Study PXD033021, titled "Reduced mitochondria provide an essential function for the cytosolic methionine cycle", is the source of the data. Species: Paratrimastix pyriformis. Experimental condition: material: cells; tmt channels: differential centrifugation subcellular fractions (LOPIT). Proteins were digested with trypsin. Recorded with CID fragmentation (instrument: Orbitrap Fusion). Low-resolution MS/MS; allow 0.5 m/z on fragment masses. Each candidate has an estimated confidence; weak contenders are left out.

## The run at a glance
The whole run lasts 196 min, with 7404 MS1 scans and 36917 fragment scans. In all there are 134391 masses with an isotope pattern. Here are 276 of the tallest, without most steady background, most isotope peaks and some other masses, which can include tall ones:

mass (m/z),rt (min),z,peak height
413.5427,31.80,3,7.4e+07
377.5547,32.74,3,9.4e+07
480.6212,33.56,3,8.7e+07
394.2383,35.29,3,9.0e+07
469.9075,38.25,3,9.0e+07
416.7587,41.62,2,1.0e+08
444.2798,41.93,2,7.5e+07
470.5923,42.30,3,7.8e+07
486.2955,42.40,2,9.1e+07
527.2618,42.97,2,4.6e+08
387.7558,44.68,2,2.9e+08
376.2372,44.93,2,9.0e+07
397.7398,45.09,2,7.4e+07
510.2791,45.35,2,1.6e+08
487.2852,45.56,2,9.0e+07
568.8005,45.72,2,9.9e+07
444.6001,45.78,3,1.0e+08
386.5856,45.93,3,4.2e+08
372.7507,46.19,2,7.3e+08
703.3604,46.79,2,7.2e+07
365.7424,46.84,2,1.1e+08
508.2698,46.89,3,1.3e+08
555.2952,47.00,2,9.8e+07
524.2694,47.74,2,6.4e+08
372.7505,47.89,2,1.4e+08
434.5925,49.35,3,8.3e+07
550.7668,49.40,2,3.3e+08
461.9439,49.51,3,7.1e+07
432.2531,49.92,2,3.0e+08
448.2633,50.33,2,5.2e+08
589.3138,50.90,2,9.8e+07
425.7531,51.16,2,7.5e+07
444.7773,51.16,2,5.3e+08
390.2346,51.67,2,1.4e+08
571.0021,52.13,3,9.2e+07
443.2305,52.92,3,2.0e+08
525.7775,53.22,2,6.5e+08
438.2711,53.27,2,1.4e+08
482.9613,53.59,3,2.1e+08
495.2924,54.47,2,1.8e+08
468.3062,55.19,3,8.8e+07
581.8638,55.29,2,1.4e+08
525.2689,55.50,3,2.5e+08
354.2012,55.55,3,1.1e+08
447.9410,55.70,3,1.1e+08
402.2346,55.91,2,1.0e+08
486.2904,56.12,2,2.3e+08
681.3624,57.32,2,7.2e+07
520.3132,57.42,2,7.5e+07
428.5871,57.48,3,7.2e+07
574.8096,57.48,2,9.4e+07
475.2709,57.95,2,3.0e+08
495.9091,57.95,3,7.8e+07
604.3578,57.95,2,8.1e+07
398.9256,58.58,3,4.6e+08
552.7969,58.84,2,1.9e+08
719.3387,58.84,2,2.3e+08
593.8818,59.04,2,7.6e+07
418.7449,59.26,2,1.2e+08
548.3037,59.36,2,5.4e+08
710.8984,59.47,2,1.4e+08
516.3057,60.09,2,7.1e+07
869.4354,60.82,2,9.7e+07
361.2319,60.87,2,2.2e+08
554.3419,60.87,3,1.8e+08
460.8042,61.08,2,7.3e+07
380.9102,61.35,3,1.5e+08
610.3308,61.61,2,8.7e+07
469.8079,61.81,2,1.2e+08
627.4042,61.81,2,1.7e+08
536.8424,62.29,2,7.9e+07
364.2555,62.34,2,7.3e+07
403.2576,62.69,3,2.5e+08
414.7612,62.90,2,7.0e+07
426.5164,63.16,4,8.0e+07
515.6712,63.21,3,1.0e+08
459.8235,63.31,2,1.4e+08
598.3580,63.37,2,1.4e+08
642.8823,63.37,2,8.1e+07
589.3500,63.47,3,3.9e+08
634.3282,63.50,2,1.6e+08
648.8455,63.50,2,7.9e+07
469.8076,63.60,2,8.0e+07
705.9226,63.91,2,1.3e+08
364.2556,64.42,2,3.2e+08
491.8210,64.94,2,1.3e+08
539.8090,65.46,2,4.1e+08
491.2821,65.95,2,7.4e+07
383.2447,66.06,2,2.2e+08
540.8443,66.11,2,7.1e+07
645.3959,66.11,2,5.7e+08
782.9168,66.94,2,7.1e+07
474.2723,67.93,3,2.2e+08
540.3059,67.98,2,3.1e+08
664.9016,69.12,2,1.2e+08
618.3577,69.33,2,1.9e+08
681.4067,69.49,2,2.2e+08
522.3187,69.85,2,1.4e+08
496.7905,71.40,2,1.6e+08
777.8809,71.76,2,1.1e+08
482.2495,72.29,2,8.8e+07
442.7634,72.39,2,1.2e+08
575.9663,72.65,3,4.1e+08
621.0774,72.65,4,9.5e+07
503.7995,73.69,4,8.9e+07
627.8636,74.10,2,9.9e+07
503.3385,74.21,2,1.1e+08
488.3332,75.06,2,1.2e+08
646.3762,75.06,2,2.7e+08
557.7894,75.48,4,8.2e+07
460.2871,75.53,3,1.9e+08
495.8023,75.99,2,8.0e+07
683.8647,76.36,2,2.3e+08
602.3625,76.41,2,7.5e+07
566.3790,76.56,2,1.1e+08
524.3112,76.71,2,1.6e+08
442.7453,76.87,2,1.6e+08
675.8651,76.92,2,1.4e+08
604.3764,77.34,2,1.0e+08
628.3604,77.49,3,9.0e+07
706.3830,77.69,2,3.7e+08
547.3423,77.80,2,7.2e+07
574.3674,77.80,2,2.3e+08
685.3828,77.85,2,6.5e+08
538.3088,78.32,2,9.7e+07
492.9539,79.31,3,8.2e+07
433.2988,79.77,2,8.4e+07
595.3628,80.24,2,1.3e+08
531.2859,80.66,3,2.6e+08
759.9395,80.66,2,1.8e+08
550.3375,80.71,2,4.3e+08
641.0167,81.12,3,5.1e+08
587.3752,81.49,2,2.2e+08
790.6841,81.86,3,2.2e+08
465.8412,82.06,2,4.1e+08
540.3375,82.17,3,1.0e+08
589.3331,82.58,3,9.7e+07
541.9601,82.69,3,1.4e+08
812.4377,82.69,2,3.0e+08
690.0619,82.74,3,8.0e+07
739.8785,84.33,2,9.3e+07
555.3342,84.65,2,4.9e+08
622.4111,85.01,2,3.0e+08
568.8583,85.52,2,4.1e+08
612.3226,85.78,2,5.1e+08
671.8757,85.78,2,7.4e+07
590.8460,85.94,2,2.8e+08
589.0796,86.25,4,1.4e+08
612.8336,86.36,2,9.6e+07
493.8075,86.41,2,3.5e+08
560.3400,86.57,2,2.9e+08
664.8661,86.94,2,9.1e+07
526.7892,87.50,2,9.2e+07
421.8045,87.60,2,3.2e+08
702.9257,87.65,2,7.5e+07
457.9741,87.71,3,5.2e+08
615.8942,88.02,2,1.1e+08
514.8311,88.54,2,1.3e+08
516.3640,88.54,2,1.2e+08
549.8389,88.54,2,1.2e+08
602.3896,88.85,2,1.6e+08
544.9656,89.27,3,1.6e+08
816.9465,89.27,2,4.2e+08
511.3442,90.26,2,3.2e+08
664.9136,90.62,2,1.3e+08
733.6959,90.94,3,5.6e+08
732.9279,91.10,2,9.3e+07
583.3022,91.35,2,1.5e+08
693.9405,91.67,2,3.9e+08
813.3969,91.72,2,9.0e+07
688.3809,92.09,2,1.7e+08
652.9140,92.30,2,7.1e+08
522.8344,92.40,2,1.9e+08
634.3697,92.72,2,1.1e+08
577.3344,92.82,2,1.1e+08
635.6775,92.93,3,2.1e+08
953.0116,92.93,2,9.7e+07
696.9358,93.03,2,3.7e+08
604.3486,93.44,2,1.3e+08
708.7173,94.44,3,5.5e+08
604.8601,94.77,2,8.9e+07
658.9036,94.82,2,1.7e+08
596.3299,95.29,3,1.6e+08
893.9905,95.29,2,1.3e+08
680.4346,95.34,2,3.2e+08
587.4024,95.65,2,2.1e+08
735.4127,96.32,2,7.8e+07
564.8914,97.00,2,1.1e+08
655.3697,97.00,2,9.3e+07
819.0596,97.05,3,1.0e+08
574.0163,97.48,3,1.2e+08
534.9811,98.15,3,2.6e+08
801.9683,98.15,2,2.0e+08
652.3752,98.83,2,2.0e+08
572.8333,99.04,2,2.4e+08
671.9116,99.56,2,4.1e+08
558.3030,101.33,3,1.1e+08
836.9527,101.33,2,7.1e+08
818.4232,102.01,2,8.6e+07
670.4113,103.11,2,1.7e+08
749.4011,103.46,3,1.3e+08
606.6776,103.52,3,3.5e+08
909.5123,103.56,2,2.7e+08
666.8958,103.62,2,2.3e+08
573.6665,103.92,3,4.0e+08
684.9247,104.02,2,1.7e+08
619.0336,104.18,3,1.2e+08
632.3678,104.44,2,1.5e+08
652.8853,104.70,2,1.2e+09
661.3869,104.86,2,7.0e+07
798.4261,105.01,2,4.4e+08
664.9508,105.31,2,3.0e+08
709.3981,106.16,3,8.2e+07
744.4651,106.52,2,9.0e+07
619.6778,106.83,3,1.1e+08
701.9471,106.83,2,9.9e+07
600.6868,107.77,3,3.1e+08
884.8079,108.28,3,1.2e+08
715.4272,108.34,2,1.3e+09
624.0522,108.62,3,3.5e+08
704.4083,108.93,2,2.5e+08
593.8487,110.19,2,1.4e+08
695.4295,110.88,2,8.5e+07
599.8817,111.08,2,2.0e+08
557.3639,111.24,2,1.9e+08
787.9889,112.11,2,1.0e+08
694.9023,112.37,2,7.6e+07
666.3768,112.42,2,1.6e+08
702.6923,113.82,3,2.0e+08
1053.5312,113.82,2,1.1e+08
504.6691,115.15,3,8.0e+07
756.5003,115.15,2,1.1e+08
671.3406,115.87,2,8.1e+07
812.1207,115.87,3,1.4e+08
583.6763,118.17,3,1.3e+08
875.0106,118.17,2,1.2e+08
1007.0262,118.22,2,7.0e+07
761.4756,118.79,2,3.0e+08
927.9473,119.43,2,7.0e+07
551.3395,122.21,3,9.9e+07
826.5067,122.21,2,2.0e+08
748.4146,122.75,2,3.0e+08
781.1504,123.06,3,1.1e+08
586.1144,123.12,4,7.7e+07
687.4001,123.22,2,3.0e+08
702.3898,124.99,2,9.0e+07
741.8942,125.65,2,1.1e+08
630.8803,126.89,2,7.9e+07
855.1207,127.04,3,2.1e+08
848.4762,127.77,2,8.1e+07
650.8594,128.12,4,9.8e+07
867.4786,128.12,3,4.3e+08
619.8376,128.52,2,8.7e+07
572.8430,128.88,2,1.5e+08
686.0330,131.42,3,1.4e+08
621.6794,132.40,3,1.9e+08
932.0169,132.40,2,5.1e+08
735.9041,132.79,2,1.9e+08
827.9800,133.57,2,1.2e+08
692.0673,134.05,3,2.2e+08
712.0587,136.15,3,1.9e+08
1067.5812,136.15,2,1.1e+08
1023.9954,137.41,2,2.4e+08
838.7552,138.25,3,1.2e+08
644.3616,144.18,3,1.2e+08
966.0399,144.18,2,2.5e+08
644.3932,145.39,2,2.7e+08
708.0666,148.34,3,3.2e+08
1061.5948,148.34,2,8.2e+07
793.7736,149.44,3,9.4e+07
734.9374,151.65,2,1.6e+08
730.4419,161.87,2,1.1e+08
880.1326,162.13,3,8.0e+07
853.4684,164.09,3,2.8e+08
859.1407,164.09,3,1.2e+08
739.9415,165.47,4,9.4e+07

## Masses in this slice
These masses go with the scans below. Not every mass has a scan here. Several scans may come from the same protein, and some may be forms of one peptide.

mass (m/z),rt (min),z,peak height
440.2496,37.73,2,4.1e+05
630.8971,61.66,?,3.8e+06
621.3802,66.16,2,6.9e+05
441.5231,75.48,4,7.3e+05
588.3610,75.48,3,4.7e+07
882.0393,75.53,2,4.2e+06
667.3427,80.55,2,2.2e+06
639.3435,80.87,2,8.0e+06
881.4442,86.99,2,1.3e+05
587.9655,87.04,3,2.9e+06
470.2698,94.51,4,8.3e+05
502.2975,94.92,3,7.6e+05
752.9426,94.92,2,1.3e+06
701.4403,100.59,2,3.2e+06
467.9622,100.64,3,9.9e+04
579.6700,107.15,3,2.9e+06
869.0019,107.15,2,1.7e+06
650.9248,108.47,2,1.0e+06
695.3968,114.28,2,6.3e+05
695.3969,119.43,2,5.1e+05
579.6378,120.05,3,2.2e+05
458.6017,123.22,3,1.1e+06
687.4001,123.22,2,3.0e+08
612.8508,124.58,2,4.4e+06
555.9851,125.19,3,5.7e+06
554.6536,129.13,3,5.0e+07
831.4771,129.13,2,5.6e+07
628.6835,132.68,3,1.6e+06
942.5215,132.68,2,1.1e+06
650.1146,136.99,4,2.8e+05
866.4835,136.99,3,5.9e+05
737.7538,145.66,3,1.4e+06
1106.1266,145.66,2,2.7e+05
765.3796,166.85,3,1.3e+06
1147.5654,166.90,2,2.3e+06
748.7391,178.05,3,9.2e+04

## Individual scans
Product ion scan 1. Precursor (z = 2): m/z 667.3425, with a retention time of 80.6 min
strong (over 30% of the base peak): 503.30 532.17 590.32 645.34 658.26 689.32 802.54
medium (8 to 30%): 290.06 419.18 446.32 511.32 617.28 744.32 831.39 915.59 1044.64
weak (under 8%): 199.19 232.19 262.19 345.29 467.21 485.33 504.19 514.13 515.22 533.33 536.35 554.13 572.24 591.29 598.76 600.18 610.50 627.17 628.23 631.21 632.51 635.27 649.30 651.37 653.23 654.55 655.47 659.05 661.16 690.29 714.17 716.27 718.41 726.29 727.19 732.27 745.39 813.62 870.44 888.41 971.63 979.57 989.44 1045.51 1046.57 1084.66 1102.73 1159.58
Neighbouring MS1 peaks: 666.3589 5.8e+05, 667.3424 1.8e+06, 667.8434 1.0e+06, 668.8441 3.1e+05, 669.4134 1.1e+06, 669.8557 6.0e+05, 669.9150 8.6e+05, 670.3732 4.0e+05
Fragment ions: y2 = 232.19; y3 = 345.29; y4 = 446.32; y5 = 503.30; y6 = 590.32; y7 = 689.32; y8 = 802.54; y9 = 915.59; y10 = 1044.64; b2 = 290.06; b3 = 419.18; b4 = 532.17; b5 = 645.34; b6 = 744.32; b7 = 831.39; b8 = 888.41; b9 = 989.44; b11 = 1159.58; y5-H2O = 485.33; y6-H2O = 572.24; b4-H2O = 514.13; b6-H2O = 726.29; b8-H2O = 870.44; b10-H2O = 1084.66; a2 = 262.19; a5 = 617.28; precursor-H2O++ = 658.26; b4 13C = 533.33; y6 13C = 591.29; y7 13C = 690.29; b6 13C = 745.39; y10 13C = 1045.51
Proposed peptide: C(+57.02)EELIVSGTIGR, 99%
Source protein: 60S ribosomal protein L13a (PAPYR_5686, A0ABQ8UI61)

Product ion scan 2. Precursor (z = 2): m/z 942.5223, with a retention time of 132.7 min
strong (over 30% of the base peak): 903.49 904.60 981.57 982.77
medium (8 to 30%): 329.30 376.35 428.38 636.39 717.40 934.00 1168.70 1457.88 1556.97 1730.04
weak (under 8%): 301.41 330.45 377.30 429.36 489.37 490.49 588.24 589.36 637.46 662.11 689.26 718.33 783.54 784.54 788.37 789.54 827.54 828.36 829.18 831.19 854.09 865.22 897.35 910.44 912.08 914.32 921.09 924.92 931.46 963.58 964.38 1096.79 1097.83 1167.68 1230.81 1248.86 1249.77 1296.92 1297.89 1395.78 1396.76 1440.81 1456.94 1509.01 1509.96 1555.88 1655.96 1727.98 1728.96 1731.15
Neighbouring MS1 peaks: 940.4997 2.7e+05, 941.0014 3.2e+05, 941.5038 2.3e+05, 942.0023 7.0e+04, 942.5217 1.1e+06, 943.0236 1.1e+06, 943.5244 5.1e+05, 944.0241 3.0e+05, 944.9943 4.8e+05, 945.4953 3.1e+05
Fragment ions: y1 = 376.35; y2 = 489.37; y3 = 636.39; y4 = 783.54; y6 = 981.57; y7 = 1096.79; y8 = 1167.68; y11 = 1555.88; b1 = 329.30; b2 = 428.38; b3 = 588.24; b4 = 717.40; b5 = 788.37; b6 = 903.49; b10 = 1395.78; y6-H2O = 963.58; a1 = 301.41; y1 13C = 377.30; y2 13C = 490.49; b4 13C = 718.33; y4 13C = 784.54; b6 13C = 904.60; b10 13C = 1396.76
Proposed peptide: (+229.16)-VVC(+57.02)EADPTFFLK(+229.16), 99%
Source protein: DNA-directed RNA polymerase subunit beta (PAPYR_2188, A0ABQ8USS4)

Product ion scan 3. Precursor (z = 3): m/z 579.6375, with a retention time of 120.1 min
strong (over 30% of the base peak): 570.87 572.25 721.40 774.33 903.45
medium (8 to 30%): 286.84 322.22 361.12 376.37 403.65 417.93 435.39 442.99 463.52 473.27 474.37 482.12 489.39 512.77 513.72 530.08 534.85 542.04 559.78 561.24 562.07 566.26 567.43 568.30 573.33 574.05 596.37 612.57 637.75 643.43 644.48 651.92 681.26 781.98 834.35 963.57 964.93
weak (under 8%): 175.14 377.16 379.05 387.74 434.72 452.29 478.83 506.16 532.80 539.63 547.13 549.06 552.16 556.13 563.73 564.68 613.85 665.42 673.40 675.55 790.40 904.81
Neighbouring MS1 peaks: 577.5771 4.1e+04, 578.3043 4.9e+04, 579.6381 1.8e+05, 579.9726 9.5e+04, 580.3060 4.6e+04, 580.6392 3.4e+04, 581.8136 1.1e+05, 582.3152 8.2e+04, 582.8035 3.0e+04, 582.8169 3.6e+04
Fragment ions: y1 = 175.14; y2 = 322.22; y3 = 435.39; y4 = 572.25; y4++ = 286.84; y5 = 643.43; y6 = 774.33; y6++ = 387.74; y7 = 903.45; y7++ = 452.29; b4 = 721.40; b5 = 834.35; b6 = 963.57; b9++ = 651.92; b11++ = 781.98; b6-H2O++ = 473.27; y4 13C = 573.33; y5 13C = 644.48
Proposed peptide: (+229.16)-DTQFIEMAHLFR, 99%
Source protein: Protein-serine/threonine phosphatase (PAPYR_11856, A0ABQ8U5L6)

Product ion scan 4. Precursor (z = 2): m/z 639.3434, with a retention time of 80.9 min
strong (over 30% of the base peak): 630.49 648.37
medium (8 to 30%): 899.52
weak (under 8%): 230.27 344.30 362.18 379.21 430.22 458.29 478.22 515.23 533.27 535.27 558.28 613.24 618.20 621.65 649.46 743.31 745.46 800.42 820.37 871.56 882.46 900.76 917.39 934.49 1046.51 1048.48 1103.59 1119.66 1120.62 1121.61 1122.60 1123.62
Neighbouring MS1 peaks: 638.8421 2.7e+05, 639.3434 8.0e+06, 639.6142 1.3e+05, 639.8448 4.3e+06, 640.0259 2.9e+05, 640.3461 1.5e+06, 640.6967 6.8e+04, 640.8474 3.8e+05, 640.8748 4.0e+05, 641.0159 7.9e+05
Fragment ions: y3 = 379.21; y4 = 478.22; y5 = 535.27; y6 = 648.37; y8 = 820.37; y9 = 934.49; b1 = 344.30; b2 = 458.29; b5 = 743.31; b6 = 800.42; b7 = 899.52; b8 = 1046.51; b9 = 1103.59; y3-NH3 = 362.18; b4-NH3 = 613.24; b7-NH3 = 882.46; a7 = 871.56; precursor-H2O++ = 630.49; y6 13C = 649.46
Proposed peptide: (+229.16)-NNGDLGVFGR, 99%
Source protein: peptidylprolyl isomerase (PAPYR_2114, A0ABQ8USW5)

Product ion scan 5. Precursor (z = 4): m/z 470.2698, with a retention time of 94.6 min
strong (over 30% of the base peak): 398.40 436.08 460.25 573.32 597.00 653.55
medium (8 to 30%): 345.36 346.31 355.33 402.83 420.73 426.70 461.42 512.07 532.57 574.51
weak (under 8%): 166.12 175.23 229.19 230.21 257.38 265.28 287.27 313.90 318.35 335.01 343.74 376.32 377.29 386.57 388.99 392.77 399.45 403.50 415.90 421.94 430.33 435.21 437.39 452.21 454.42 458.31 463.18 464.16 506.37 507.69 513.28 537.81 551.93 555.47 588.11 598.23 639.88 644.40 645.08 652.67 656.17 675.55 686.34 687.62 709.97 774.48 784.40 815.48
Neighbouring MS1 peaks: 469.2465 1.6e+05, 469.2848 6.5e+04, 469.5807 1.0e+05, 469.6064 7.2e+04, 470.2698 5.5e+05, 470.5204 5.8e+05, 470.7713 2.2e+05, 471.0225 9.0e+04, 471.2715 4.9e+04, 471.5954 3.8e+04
Fragment ions: y1 = 175.23; y3 = 345.36; y4 = 460.25; y5 = 573.32; y6 = 686.34; y7 = 815.48; y9++ = 537.81; b5++ = 402.83; b7++ = 532.57; b7+++ = 355.33; b8++ = 597.00; b8+++ = 398.40; b9++ = 653.55; b9+++ = 436.08; b10++ = 709.97; b11+++ = 512.07; y4 13C = 461.42; y5 13C = 574.51
Proposed peptide: (+229.16)-LRPAHMQELLDGLR, 95%
Source protein: DNA-directed RNA polymerase subunit beta (PAPYR_2188, A0ABQ8USS4)

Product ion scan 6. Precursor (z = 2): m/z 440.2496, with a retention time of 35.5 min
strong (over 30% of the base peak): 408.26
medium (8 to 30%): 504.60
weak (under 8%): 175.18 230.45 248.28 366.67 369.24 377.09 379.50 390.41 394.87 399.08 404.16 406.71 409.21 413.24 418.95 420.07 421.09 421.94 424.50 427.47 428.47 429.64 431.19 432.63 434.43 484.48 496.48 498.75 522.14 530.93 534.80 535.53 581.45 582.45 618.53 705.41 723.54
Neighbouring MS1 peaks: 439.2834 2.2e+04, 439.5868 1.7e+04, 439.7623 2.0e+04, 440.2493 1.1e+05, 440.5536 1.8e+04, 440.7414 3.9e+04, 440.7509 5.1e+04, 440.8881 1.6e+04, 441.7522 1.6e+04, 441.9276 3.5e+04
Fragment ions: no ion series assigned
Proposed peptide: no peptide assigned

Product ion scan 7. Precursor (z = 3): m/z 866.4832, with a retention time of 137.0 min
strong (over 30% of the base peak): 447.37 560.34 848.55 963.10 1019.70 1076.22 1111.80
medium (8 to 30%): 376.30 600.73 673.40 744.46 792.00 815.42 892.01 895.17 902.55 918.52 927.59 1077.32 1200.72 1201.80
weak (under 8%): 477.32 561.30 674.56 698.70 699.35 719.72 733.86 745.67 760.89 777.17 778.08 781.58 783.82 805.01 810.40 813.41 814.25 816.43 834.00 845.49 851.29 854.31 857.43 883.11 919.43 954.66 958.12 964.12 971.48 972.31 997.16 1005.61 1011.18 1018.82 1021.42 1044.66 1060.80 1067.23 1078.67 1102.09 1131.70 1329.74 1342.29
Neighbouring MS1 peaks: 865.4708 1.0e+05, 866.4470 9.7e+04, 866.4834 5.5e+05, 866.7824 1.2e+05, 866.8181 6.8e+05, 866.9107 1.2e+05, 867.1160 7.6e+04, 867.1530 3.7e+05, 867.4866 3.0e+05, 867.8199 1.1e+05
Fragment ions: y1 = 376.30; y2 = 447.37; y3 = 560.34; y4 = 673.40; y5 = 744.46; y6 = 815.42; y7 = 902.55; b6 = 810.40; b10 = 1200.72; b10++ = 600.73; b14++ = 792.00; b15++ = 848.55; b16++ = 892.01; b17++ = 927.59; b18++ = 963.10; b19++ = 1019.70; b20++ = 1076.22; b21++ = 1111.80; b17-H2O++ = 918.52; y3 13C = 561.30; y4 13C = 674.56; y6 13C = 816.43
Proposed peptide: (+229.16)-VHDGTAFAGDPVGELSAALIAK(+229.16), 99%
Source protein: DNA-directed RNA polymerase subunit beta (PAPYR_2188, A0ABQ8USS4)

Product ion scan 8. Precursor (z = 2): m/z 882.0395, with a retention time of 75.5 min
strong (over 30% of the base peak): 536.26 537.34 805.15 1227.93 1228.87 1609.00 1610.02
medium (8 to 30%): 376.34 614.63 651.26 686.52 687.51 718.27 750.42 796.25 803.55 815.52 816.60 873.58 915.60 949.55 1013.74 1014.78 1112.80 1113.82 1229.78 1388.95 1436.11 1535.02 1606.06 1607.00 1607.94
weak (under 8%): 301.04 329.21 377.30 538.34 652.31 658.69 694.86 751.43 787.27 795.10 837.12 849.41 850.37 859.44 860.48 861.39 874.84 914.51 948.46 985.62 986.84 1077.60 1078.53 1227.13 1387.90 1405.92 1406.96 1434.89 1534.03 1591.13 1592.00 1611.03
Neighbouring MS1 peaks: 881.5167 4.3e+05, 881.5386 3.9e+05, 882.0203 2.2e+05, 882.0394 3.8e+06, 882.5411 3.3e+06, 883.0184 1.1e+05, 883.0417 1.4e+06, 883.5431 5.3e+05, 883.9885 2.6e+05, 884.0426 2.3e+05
Fragment ions: y1 = 376.34; y2 = 536.26; y3 = 651.26; y4 = 750.42; y5 = 849.41; y6 = 948.46; y7 = 1077.60; y8 = 1434.89; y8++ = 718.27; b1 = 329.21; b2 = 686.52; b3 = 815.52; b4 = 914.51; b5 = 1013.74; b6 = 1112.80; b7 = 1227.93; b7++ = 614.63; b8 = 1387.90; a5 = 985.62; y1 13C = 377.30; y2 13C = 537.34; y3 13C = 652.31; y4 13C = 751.43; b3 13C = 816.60
Proposed peptide: (+229.16)-VK(+229.16)EVVVDC(+57.02)K(+229.16), 99%
Source protein: 60S ribosomal protein L13a (PAPYR_5686, A0ABQ8UI61)

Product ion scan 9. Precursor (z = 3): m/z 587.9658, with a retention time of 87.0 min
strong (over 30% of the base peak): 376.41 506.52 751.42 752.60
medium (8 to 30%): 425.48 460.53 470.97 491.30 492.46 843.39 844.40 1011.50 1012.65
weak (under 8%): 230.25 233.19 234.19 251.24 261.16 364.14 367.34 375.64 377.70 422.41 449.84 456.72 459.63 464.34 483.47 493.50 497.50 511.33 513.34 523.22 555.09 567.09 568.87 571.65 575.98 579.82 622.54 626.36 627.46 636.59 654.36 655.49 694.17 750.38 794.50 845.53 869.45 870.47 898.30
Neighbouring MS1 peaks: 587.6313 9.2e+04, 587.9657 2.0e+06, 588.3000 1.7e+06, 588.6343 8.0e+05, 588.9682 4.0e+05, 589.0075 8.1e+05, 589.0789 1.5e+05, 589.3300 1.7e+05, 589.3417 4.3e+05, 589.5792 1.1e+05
Fragment ions: y2 = 491.30; y3 = 654.36; y4 = 751.42; y6++ = 460.53; b5 = 626.36; b7 = 843.39; b7++ = 422.41; b8++ = 470.97; b9 = 1011.50; b9++ = 506.52; b10++ = 555.09; b11++ = 636.59; b2-H2O = 233.19; y1 or y4++ = 376.41; y3 13C = 655.49; y4 13C = 752.60; b7 13C = 844.40
Proposed peptide: LHIFDGC(+57.02)PAPYDK(+229.16), 99%
Source protein: 60S ribosomal protein L13a (PAPYR_5686, A0ABQ8UI61)

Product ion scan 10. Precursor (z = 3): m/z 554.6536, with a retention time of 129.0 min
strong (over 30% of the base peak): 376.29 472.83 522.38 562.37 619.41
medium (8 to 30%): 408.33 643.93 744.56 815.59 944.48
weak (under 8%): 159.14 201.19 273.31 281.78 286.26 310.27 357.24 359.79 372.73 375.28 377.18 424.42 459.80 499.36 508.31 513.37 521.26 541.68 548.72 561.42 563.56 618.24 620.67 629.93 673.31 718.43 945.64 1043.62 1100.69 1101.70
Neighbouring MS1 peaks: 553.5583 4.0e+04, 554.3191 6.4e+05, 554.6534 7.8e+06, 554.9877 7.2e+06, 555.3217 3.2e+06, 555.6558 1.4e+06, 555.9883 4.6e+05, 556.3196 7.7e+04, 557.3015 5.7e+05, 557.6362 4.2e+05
Fragment ions: y1 = 376.29; y2 = 562.37; y2++ = 281.78; y3 = 619.41; y4 = 718.43; y4++ = 359.79; b4 = 673.31; b5 = 744.56; b5++ = 372.73; b6 = 815.59; b6++ = 408.33; b7 = 944.48; b7++ = 472.83; b8 = 1043.62; b8++ = 522.38; b9 = 1100.69; b10++ = 643.93; b8-H2O++ = 513.37; precursor-H2O+++ = 548.72; imm. W = 159.14; y1 13C = 377.18; y2 13C = 563.56; b7 13C = 945.64; b9 13C = 1101.70
Proposed peptide: (+229.16)-LGC(+57.02)LAAEVGWK(+229.16), 99%
Source protein: 60S ribosomal protein L13a (PAPYR_5686, A0ABQ8UI61)

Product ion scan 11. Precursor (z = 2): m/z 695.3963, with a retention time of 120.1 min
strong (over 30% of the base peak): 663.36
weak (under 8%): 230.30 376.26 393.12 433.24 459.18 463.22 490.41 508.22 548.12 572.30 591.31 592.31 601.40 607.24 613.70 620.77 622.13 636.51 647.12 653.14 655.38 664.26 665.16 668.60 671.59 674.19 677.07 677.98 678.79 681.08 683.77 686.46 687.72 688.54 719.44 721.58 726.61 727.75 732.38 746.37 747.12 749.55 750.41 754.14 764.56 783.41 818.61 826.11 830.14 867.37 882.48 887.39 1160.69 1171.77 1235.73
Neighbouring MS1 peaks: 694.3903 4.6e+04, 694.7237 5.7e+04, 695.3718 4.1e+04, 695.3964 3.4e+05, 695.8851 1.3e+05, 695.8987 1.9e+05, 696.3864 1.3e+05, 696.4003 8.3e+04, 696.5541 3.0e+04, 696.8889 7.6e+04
Fragment ions: y1 = 376.26; y3 = 636.51; y5 = 882.48; b2 = 508.22; b3 = 607.24; precursor-H2O++ = 686.46
Proposed peptide: (+229.16)-YDVFLM(+15.99)K(+229.16), 90%
Source protein: 60S ribosomal protein L13a (PAPYR_5686, A0ABQ8UI61)

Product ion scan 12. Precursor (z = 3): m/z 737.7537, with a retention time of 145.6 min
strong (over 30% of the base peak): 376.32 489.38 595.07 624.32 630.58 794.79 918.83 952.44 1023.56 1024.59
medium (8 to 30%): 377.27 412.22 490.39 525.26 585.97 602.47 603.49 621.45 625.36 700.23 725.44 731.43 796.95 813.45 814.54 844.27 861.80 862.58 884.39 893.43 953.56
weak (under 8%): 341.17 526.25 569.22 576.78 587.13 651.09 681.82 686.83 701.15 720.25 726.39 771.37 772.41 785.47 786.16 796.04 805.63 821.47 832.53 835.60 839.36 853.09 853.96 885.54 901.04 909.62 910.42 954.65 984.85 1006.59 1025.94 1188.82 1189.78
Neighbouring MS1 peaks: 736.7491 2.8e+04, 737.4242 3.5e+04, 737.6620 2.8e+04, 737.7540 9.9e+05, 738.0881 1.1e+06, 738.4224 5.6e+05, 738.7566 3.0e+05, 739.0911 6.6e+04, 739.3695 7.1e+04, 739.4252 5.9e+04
Fragment ions: y1 = 376.32; y2 = 489.38; y3 = 602.47; y4 = 731.43; y5 = 832.53; y9 = 1188.82; y9++ = 595.07; y10++ = 630.58; y13++ = 794.79; y14++ = 844.27; b3 = 341.17; b4 = 412.22; b5 = 525.26; b6 = 624.32; b7 = 725.44; b8 = 839.36; b9 = 952.44; b10 = 1023.56; b16++ = 805.63; b17++ = 861.80; b18++ = 918.83; y9-H2O++ = 585.97; y10-H2O++ = 621.45; y13-H2O++ = 785.47; b8-H2O = 821.47; b17-H2O++ = 853.09; b18-H2O++ = 909.62; y1 13C = 377.27; y2 13C = 490.39; b5 13C = 526.25; y3 13C = 603.49; b6 13C = 625.36; b9 13C = 953.56; y9 13C = 1189.78
Proposed peptide: (+42.01)-SNPALVTNLAPGTTTEILK(+229.16), 99%
Source protein: RRM domain-containing protein (PAPYR_870, A0ABQ8UV02)

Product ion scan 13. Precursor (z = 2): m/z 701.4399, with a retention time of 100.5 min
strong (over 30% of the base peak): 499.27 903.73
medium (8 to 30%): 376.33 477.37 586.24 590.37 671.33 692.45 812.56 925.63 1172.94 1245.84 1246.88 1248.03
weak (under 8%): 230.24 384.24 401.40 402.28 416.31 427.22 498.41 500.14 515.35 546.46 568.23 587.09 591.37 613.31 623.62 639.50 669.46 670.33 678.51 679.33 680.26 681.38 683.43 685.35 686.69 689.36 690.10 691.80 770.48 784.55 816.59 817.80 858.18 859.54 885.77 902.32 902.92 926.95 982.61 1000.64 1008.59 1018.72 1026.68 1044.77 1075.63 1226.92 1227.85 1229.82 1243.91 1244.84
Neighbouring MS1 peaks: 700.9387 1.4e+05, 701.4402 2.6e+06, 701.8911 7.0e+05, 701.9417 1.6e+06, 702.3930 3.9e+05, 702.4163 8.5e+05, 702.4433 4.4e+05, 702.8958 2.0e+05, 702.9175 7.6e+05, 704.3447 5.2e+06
Fragment ions: y1 = 376.33; y2 = 477.37; y3 = 590.37; y5 = 816.59; y6 = 903.73; y7 = 1018.72; y8 = 1075.63; b2 = 384.24; b3 = 499.27; b4 = 586.24; b6 = 812.56; b7 = 925.63; b8 = 1026.68; y6-H2O = 885.77; y7-H2O = 1000.64; b8-H2O = 1008.59; precursor-H2O++ = 692.45; b3 13C = 500.14; b4 13C = 587.09; y3 13C = 591.37
Proposed peptide: (+229.16)-PGDSLILTK(+229.16), 99%
Source protein: Selenide (PAPYR_6069, A0ABQ8UND8)

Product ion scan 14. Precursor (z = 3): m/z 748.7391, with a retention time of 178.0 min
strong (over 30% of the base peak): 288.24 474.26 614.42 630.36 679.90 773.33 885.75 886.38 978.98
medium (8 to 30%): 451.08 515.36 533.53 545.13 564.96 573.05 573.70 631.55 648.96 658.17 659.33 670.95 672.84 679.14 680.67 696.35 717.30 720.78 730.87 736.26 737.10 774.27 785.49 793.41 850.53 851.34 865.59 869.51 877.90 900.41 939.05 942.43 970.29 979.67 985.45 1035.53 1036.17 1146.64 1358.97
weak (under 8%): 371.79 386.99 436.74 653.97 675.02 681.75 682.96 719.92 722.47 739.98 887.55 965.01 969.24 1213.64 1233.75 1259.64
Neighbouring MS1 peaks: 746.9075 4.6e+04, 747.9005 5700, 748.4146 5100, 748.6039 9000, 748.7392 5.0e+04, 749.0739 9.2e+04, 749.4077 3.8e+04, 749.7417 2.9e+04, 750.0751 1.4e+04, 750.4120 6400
Fragment ions: y2 = 288.24; y3 = 474.26; y4 = 545.13; y5 = 659.33; y6 = 773.33; y7 = 886.38; y8 = 985.45; y10 = 1213.64; y11++ = 672.84; y15++ = 865.59; b3 = 515.36; b4 = 614.42; b5++ = 371.79; b7 = 900.41; b9 = 1146.64; b9++ = 573.70; b10 = 1259.64; b10++ = 630.36; b11++ = 679.90; b12++ = 736.26; b13++ = 793.41; b14++ = 850.53; b15++ = 885.75; b16++ = 978.98; b17++ = 1035.53; y7-NH3 = 869.51; b9-H2O++ = 564.96; b11-H2O++ = 670.95; y6 13C = 774.27; y7 13C = 887.55
Proposed peptide: (+229.16)-N(+0.98)GIVQGTMDLVLNNAWLR, 98%
Source protein: Protein-serine/threonine phosphatase (PAPYR_11856, A0ABQ8U5L6)

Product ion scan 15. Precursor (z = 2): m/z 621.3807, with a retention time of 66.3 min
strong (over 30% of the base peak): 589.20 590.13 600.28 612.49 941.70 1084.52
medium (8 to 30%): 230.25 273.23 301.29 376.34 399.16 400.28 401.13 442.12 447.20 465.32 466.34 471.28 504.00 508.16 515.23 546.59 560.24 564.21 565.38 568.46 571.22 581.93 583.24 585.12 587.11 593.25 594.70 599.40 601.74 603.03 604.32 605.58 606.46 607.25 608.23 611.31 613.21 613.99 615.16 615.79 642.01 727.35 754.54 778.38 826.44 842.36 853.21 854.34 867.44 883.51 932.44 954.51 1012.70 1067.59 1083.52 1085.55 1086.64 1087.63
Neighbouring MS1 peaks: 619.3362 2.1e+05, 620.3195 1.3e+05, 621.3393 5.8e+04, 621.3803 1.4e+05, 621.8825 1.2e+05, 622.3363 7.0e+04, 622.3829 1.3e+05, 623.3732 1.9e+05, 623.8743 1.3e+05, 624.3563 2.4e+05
Fragment ions: y5 = 515.23; y8 = 842.36; y9 = 941.70; b1 = 301.29; b2 = 400.28; b3 = 471.28; b4 = 599.40; b5 = 727.35; b6 = 826.44; b7 = 883.51; b8 = 954.51; b9 = 1067.59; a1 = 273.23; precursor-H2O++ = 612.49
Proposed peptide: (+229.16)-AVAQQVGALR, 99%
Source protein: Tubulin polyglutamylase TTLL6 (PAPYR_2728, A0ABQ8UNX8)

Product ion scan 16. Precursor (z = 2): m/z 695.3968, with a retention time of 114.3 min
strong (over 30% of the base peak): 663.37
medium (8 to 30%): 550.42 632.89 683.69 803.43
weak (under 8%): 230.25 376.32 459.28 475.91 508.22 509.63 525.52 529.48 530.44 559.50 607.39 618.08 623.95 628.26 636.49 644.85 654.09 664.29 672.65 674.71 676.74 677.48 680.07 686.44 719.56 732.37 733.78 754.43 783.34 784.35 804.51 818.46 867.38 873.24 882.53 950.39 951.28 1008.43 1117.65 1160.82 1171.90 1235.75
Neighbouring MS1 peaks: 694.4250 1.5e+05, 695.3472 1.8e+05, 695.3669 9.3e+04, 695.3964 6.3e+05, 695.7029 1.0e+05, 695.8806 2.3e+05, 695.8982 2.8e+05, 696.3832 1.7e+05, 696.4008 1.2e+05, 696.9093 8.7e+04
The same precursor as scan 11, but 6 min earlier. Shared peaks include scan 11's b2, b3, y1 and y5.
Fragment ions: y1 = 376.32; y5 = 882.53; b2 = 508.22; b3 = 607.39; precursor-H2O++ = 686.44
Proposed peptide: (+229.16)-YDVFLM(+15.99)K(+229.16), 90%
Source protein: 60S ribosomal protein L13a (PAPYR_5686, A0ABQ8UI61)

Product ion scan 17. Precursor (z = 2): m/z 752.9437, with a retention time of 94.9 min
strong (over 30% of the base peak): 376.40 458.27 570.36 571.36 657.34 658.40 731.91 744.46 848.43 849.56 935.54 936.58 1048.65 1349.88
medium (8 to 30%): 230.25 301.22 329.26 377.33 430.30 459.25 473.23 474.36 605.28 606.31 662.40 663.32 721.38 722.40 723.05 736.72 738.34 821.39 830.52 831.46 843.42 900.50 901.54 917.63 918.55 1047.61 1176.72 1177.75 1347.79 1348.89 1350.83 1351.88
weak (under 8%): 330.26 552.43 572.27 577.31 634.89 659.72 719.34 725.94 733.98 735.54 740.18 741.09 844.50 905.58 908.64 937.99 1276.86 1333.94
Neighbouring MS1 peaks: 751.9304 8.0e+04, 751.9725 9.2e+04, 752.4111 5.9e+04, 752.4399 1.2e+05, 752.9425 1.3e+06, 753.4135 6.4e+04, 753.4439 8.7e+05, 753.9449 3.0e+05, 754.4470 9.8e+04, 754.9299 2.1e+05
Fragment ions: y1 = 376.40; y2 = 473.23; y3 = 570.36; y4 = 657.34; y6 = 843.42; y7 = 900.50; y8 = 1047.61; y9 = 1176.72; b1 = 329.26; b2 = 458.27; b3 = 605.28; b4 = 662.40; b6 = 848.43; b7 = 935.54; y3-H2O = 552.43; b6-H2O = 830.52; a1 = 301.22; a2 = 430.30; a3 = 577.31; a5 = 721.38; y1 13C = 377.33; b2 13C = 459.25; y2 13C = 474.36
Proposed peptide: (+229.16)-VEFGSVSPPK(+229.16), 99%
Source protein: Kelch repeat protein (PAPYR_9686, A0ABQ8U7T7)

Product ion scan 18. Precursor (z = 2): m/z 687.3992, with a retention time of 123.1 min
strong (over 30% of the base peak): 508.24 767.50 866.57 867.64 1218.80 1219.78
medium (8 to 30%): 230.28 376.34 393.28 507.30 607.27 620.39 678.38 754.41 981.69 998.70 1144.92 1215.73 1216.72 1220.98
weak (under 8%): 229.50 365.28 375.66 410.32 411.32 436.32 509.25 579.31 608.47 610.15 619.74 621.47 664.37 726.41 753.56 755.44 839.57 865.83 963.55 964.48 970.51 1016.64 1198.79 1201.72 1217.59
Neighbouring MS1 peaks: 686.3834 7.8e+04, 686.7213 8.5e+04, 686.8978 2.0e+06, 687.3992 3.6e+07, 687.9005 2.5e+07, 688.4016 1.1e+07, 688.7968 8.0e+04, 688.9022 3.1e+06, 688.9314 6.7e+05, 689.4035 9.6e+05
Against scan 11, this peptide measures about 15.99 Da lighter. The peaks in common include that scan's b2, b3 and y1. Moved by the same mass: scan 11's y3 to 620.39, y5 to 866.57.
Fragment ions: y1 = 376.34; y2 = 507.30; y3 = 620.39; y4 = 767.50; y5 = 866.57; y6 = 981.69; b1 = 393.28; b2 = 508.24; b3 = 607.27; b4 = 754.41; b6 = 998.70; y6-H2O = 963.55; a1 = 365.28; a3 = 579.31; a4 = 726.41; a5 = 839.57; precursor-H2O++ = 678.38; b2 13C = 509.25; y3 13C = 621.47; b4 13C = 755.44; y5 13C = 867.64
Proposed peptide: (+229.16)-YDVFLMK(+229.16), 99%
Source protein: 60S ribosomal protein L13a (PAPYR_5686, A0ABQ8UI61)

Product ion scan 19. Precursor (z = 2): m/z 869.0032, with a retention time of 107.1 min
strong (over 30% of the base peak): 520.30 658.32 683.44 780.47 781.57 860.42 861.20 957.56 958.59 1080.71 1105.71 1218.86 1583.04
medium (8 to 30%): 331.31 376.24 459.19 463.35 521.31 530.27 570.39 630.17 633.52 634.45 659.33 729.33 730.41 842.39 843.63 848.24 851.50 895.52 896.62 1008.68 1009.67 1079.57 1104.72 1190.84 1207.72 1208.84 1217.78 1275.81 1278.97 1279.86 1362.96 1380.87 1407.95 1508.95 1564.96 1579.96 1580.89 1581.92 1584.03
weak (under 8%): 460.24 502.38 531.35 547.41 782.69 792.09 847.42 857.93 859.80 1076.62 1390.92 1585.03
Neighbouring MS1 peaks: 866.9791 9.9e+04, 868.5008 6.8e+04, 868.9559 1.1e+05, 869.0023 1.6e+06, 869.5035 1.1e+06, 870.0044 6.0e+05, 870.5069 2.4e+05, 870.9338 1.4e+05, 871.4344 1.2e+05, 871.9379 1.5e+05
Fragment ions: y1 = 376.24; y2 = 463.35; y3 = 520.30; y4 = 633.52; y5 = 780.47; y6 = 895.52; y7 = 1008.68; y8 = 1079.57; y9 = 1207.72; y10 = 1278.97; b1 = 331.31; b2 = 459.19; b3 = 530.27; b4 = 658.32; b5 = 729.33; b6 = 842.39; b7 = 957.56; b8 = 1104.72; b9 = 1217.78; a8 = 1076.62; precursor-H2O++ = 860.42; b2 13C = 460.24; y3 13C = 521.31; b4 13C = 659.33; y6 13C = 896.62
Proposed peptide: (+229.16)-TQAQALDFIGSK(+229.16), 99%
Source protein: DNA-directed RNA polymerase subunit beta (PAPYR_2188, A0ABQ8USS4)

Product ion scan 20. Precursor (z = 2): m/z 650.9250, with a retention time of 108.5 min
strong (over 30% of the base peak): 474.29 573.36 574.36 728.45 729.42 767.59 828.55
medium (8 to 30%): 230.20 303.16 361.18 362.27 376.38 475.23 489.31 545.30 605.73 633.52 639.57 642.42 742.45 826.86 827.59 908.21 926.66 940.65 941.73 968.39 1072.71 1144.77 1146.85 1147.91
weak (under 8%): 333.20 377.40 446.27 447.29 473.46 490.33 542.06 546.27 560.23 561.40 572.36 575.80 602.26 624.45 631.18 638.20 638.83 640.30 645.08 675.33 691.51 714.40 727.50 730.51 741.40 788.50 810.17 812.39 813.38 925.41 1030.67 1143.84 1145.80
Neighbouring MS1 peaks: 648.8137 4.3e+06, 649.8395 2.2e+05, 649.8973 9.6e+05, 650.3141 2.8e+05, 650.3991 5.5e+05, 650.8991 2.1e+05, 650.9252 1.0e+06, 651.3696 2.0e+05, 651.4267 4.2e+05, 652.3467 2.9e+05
Fragment ions: y1 = 376.38; y2 = 489.31; y5 = 728.45; y6 = 827.59; y7 = 940.65; b1 = 361.18; b2 = 474.29; b3 = 573.36; b5 = 741.40; b6 = 812.39; a1 = 333.20; a2 = 446.27; a3 = 545.30; y1 13C = 377.40
Proposed peptide: (+229.16)-MIVPAALK(+229.16), 99%
Source protein: 60S ribosomal protein L13a (PAPYR_5686, A0ABQ8UI61)

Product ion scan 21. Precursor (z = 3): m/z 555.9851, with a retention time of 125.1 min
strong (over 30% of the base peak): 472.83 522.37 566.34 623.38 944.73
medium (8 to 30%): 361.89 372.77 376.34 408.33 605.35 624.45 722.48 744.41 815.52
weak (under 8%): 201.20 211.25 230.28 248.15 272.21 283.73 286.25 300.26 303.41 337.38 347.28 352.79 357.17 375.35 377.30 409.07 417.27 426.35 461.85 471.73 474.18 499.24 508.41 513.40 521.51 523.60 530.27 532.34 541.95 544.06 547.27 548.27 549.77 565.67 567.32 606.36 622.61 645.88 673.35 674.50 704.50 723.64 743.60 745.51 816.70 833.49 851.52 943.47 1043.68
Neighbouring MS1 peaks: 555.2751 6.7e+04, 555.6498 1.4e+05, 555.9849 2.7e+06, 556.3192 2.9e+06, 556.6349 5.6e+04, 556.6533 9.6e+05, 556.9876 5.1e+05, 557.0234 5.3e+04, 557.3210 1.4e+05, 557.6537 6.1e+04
Compared with scan 10, the neutral mass is about 3.99 Da heavier. Recurring here: that scan's b5, b5++, b6, b6++, b7, b7++, b8++ and y1. Moved by the same mass, divided by the ion's charge: that scan's b10++ to 645.88, y2 to 566.34, y3 to 623.38, y4 to 722.48, y4++ to 361.89.
Fragment ions: y1 = 376.34; y2 = 566.34; y3 = 623.38; y4 = 722.48; y4++ = 361.89; y5 = 851.52; y5++ = 426.35; y6++ = 461.85; b4 = 673.35; b5 = 744.41; b5++ = 372.77; b6 = 815.52; b6++ = 408.33; b7 = 944.73; b7++ = 472.83; b8++ = 522.37; b10++ = 645.88; y2-H2O = 548.27; y3-H2O = 605.35; b8-H2O++ = 513.40; y1 13C = 377.30; y2 13C = 567.32; y3 13C = 624.45; b4 13C = 674.50; y4 13C = 723.64; b5 13C = 745.51; b6 13C = 816.70
Proposed peptide: (+229.16)-LGC(+57.02)LAAEVGW(+3.99)K(+229.16), 90%
Source protein: 60S ribosomal protein L13a (PAPYR_5686, A0ABQ8UI61)

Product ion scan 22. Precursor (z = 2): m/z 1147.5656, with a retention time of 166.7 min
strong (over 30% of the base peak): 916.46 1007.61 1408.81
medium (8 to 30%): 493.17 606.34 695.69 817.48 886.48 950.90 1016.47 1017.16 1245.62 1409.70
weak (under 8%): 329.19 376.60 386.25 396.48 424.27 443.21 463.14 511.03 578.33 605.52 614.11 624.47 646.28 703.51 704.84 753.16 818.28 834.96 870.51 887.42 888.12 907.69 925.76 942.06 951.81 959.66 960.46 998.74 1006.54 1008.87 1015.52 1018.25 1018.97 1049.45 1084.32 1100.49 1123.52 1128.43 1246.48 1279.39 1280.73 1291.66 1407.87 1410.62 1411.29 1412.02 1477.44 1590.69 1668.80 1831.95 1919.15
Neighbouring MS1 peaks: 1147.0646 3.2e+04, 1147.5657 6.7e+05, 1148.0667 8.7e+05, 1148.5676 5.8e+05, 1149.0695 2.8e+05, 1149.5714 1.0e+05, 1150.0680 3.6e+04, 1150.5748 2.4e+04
Fragment ions: y7 = 886.48; y8 = 1049.45; b2 = 386.25; b4 = 646.28; b5 = 703.51; b6 = 817.48; b8 = 1015.52; b10 = 1245.62; b11 = 1408.81; b13 = 1668.80; b14 = 1831.95; y7 13C = 887.42; b10 13C = 1246.48; b11 13C = 1409.70
Proposed peptide: (+229.16)-VGPYGNPTETYPYYSLPF, 99%
Source protein: Transmembrane 9 superfamily member (PAPYR_2327, A0ABQ8UQ47)

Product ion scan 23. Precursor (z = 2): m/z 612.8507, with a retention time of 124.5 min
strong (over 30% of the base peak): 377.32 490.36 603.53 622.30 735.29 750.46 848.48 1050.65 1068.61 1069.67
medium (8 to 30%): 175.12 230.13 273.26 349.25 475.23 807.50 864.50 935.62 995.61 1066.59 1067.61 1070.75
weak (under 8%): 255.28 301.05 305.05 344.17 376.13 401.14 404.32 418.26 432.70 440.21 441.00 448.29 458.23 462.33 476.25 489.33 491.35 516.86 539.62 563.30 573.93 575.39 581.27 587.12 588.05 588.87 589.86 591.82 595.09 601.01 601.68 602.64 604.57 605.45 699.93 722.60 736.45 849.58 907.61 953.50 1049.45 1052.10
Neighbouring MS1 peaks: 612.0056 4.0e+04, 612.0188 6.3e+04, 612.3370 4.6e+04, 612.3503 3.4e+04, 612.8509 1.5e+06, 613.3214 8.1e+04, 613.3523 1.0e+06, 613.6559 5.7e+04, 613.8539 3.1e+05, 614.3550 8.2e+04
Fragment ions: y1 = 175.12; y4 = 418.26; y5 = 475.23; y6 = 622.30; y7 = 735.29; y8 = 848.48; b1 = 377.32; b2 = 490.36; b4 = 750.46; b5 = 807.50; b6 = 864.50; b7 = 935.62; b8 = 1050.65; y3-NH3 = 344.17; y4-NH3 = 401.14; y5-NH3 = 458.23; a1 = 349.25; a2 = 462.33; a3 = 575.39; a7 = 907.61; y5 13C = 476.25; b2 13C = 491.35; y7 13C = 736.45; y8 13C = 849.58
Proposed peptide: (+229.16)-FLIFGGADR, 99%
Source protein: Kelch repeat protein (PAPYR_9686, A0ABQ8U7T7)

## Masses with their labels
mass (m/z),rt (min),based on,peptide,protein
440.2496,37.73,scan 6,not assigned,-
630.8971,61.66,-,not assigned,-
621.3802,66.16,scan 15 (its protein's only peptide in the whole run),(+229.16)-AVAQQVGALR,Tubulin polyglutamylase TTLL6 (A0ABQ8UNX8) (rests on one peptide)
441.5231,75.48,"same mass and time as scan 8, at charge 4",(+229.16)-VK(+229.16)EVVVDC(+57.02)K(+229.16),60S ribosomal protein L13a (A0ABQ8UI61)
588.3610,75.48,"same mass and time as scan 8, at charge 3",(+229.16)-VK(+229.16)EVVVDC(+57.02)K(+229.16),60S ribosomal protein L13a (A0ABQ8UI61)
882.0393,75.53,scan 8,(+229.16)-VK(+229.16)EVVVDC(+57.02)K(+229.16),60S ribosomal protein L13a (A0ABQ8UI61)
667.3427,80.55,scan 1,C(+57.02)EELIVSGTIGR,60S ribosomal protein L13a (A0ABQ8UI61)
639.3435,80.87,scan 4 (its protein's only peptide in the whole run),(+229.16)-NNGDLGVFGR,peptidylprolyl isomerase (A0ABQ8USW5) (rests on one peptide)
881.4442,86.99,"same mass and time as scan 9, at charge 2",LHIFDGC(+57.02)PAPYDK(+229.16),60S ribosomal protein L13a (A0ABQ8UI61)
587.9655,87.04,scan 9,LHIFDGC(+57.02)PAPYDK(+229.16),60S ribosomal protein L13a (A0ABQ8UI61)
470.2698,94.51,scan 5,(+229.16)-LRPAHMQELLDGLR,DNA-directed RNA polymerase subunit beta (A0ABQ8USS4)
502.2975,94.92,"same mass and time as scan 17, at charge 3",(+229.16)-VEFGSVSPPK(+229.16),Kelch repeat protein (A0ABQ8U7T7)
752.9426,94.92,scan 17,(+229.16)-VEFGSVSPPK(+229.16),Kelch repeat protein (A0ABQ8U7T7)
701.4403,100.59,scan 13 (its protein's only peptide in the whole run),(+229.16)-PGDSLILTK(+229.16),Selenide (A0ABQ8UND8) (rests on one peptide)
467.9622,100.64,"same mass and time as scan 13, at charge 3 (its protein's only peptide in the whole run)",(+229.16)-PGDSLILTK(+229.16),Selenide (A0ABQ8UND8) (rests on one peptide)
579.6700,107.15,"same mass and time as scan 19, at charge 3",(+229.16)-TQAQALDFIGSK(+229.16),DNA-directed RNA polymerase subunit beta (A0ABQ8USS4)
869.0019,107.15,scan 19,(+229.16)-TQAQALDFIGSK(+229.16),DNA-directed RNA polymerase subunit beta (A0ABQ8USS4)
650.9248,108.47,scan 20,(+229.16)-MIVPAALK(+229.16),60S ribosomal protein L13a (A0ABQ8UI61)
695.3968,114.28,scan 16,(+229.16)-YDVFLM(+15.99)K(+229.16),60S ribosomal protein L13a (A0ABQ8UI61)
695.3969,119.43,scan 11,(+229.16)-YDVFLM(+15.99)K(+229.16),60S ribosomal protein L13a (A0ABQ8UI61)
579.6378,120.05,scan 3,(+229.16)-DTQFIEMAHLFR,Protein-serine/threonine phosphatase (A0ABQ8U5L6)
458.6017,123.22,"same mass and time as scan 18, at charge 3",(+229.16)-YDVFLMK(+229.16),60S ribosomal protein L13a (A0ABQ8UI61)
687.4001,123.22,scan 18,(+229.16)-YDVFLMK(+229.16),60S ribosomal protein L13a (A0ABQ8UI61)
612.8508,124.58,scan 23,(+229.16)-FLIFGGADR,Kelch repeat protein (A0ABQ8U7T7)
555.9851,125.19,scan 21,(+229.16)-LGC(+57.02)LAAEVGW(+3.99)K(+229.16),60S ribosomal protein L13a (A0ABQ8UI61)
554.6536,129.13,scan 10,(+229.16)-LGC(+57.02)LAAEVGWK(+229.16),60S ribosomal protein L13a (A0ABQ8UI61)
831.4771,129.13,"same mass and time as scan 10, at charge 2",(+229.16)-LGC(+57.02)LAAEVGWK(+229.16),60S ribosomal protein L13a (A0ABQ8UI61)
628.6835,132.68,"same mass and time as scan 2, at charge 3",(+229.16)-VVC(+57.02)EADPTFFLK(+229.16),DNA-directed RNA polymerase subunit beta (A0ABQ8USS4)
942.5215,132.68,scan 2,(+229.16)-VVC(+57.02)EADPTFFLK(+229.16),DNA-directed RNA polymerase subunit beta (A0ABQ8USS4)
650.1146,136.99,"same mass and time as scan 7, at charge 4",(+229.16)-VHDGTAFAGDPVGELSAALIAK(+229.16),DNA-directed RNA polymerase subunit beta (A0ABQ8USS4)
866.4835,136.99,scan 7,(+229.16)-VHDGTAFAGDPVGELSAALIAK(+229.16),DNA-directed RNA polymerase subunit beta (A0ABQ8USS4)
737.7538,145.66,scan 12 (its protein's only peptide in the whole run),(+42.01)-SNPALVTNLAPGTTTEILK(+229.16),RRM domain-containing protein (A0ABQ8UV02) (rests on one peptide)
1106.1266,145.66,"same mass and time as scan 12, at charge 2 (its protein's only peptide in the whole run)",(+42.01)-SNPALVTNLAPGTTTEILK(+229.16),RRM domain-containing protein (A0ABQ8UV02) (rests on one peptide)
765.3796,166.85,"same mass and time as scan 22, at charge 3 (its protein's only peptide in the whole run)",(+229.16)-VGPYGNPTETYPYYSLPF,Transmembrane 9 superfamily member (A0ABQ8UQ47) (rests on one peptide)
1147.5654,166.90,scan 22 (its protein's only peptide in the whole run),(+229.16)-VGPYGNPTETYPYYSLPF,Transmembrane 9 superfamily member (A0ABQ8UQ47) (rests on one peptide)
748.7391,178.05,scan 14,(+229.16)-N(+0.98)GIVQGTMDLVLNNAWLR,Protein-serine/threonine phosphatase (A0ABQ8U5L6)

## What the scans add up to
- Scans 1, 8, 9, 10, 11, 16, 18, 20 and 21: 6 peptides of 60S ribosomal protein L13a (PAPYR_5686, A0ABQ8UI61). These scans cover residues 20-28, 54-65, 70-76, 118-130, 134-141 and 154-164 of its 187 residues.
- Scans 2, 5, 7 and 19: 4 peptides of DNA-directed RNA polymerase subunit beta (PAPYR_2188, A0ABQ8USS4). These scans cover residues 74-85, 287-298, 594-607 and 947-968 of its 1120 residues.
- Scans 3 and 14: 2 peptides of Protein-serine/threonine phosphatase (PAPYR_11856, A0ABQ8U5L6). These scans cover residues 251-268 and 840-851 of its 1244 residues.
- Scans 17 and 23: 2 peptides of Kelch repeat protein (PAPYR_9686, A0ABQ8U7T7). These scans cover residues 38-47 and 161-169 of its 311 residues.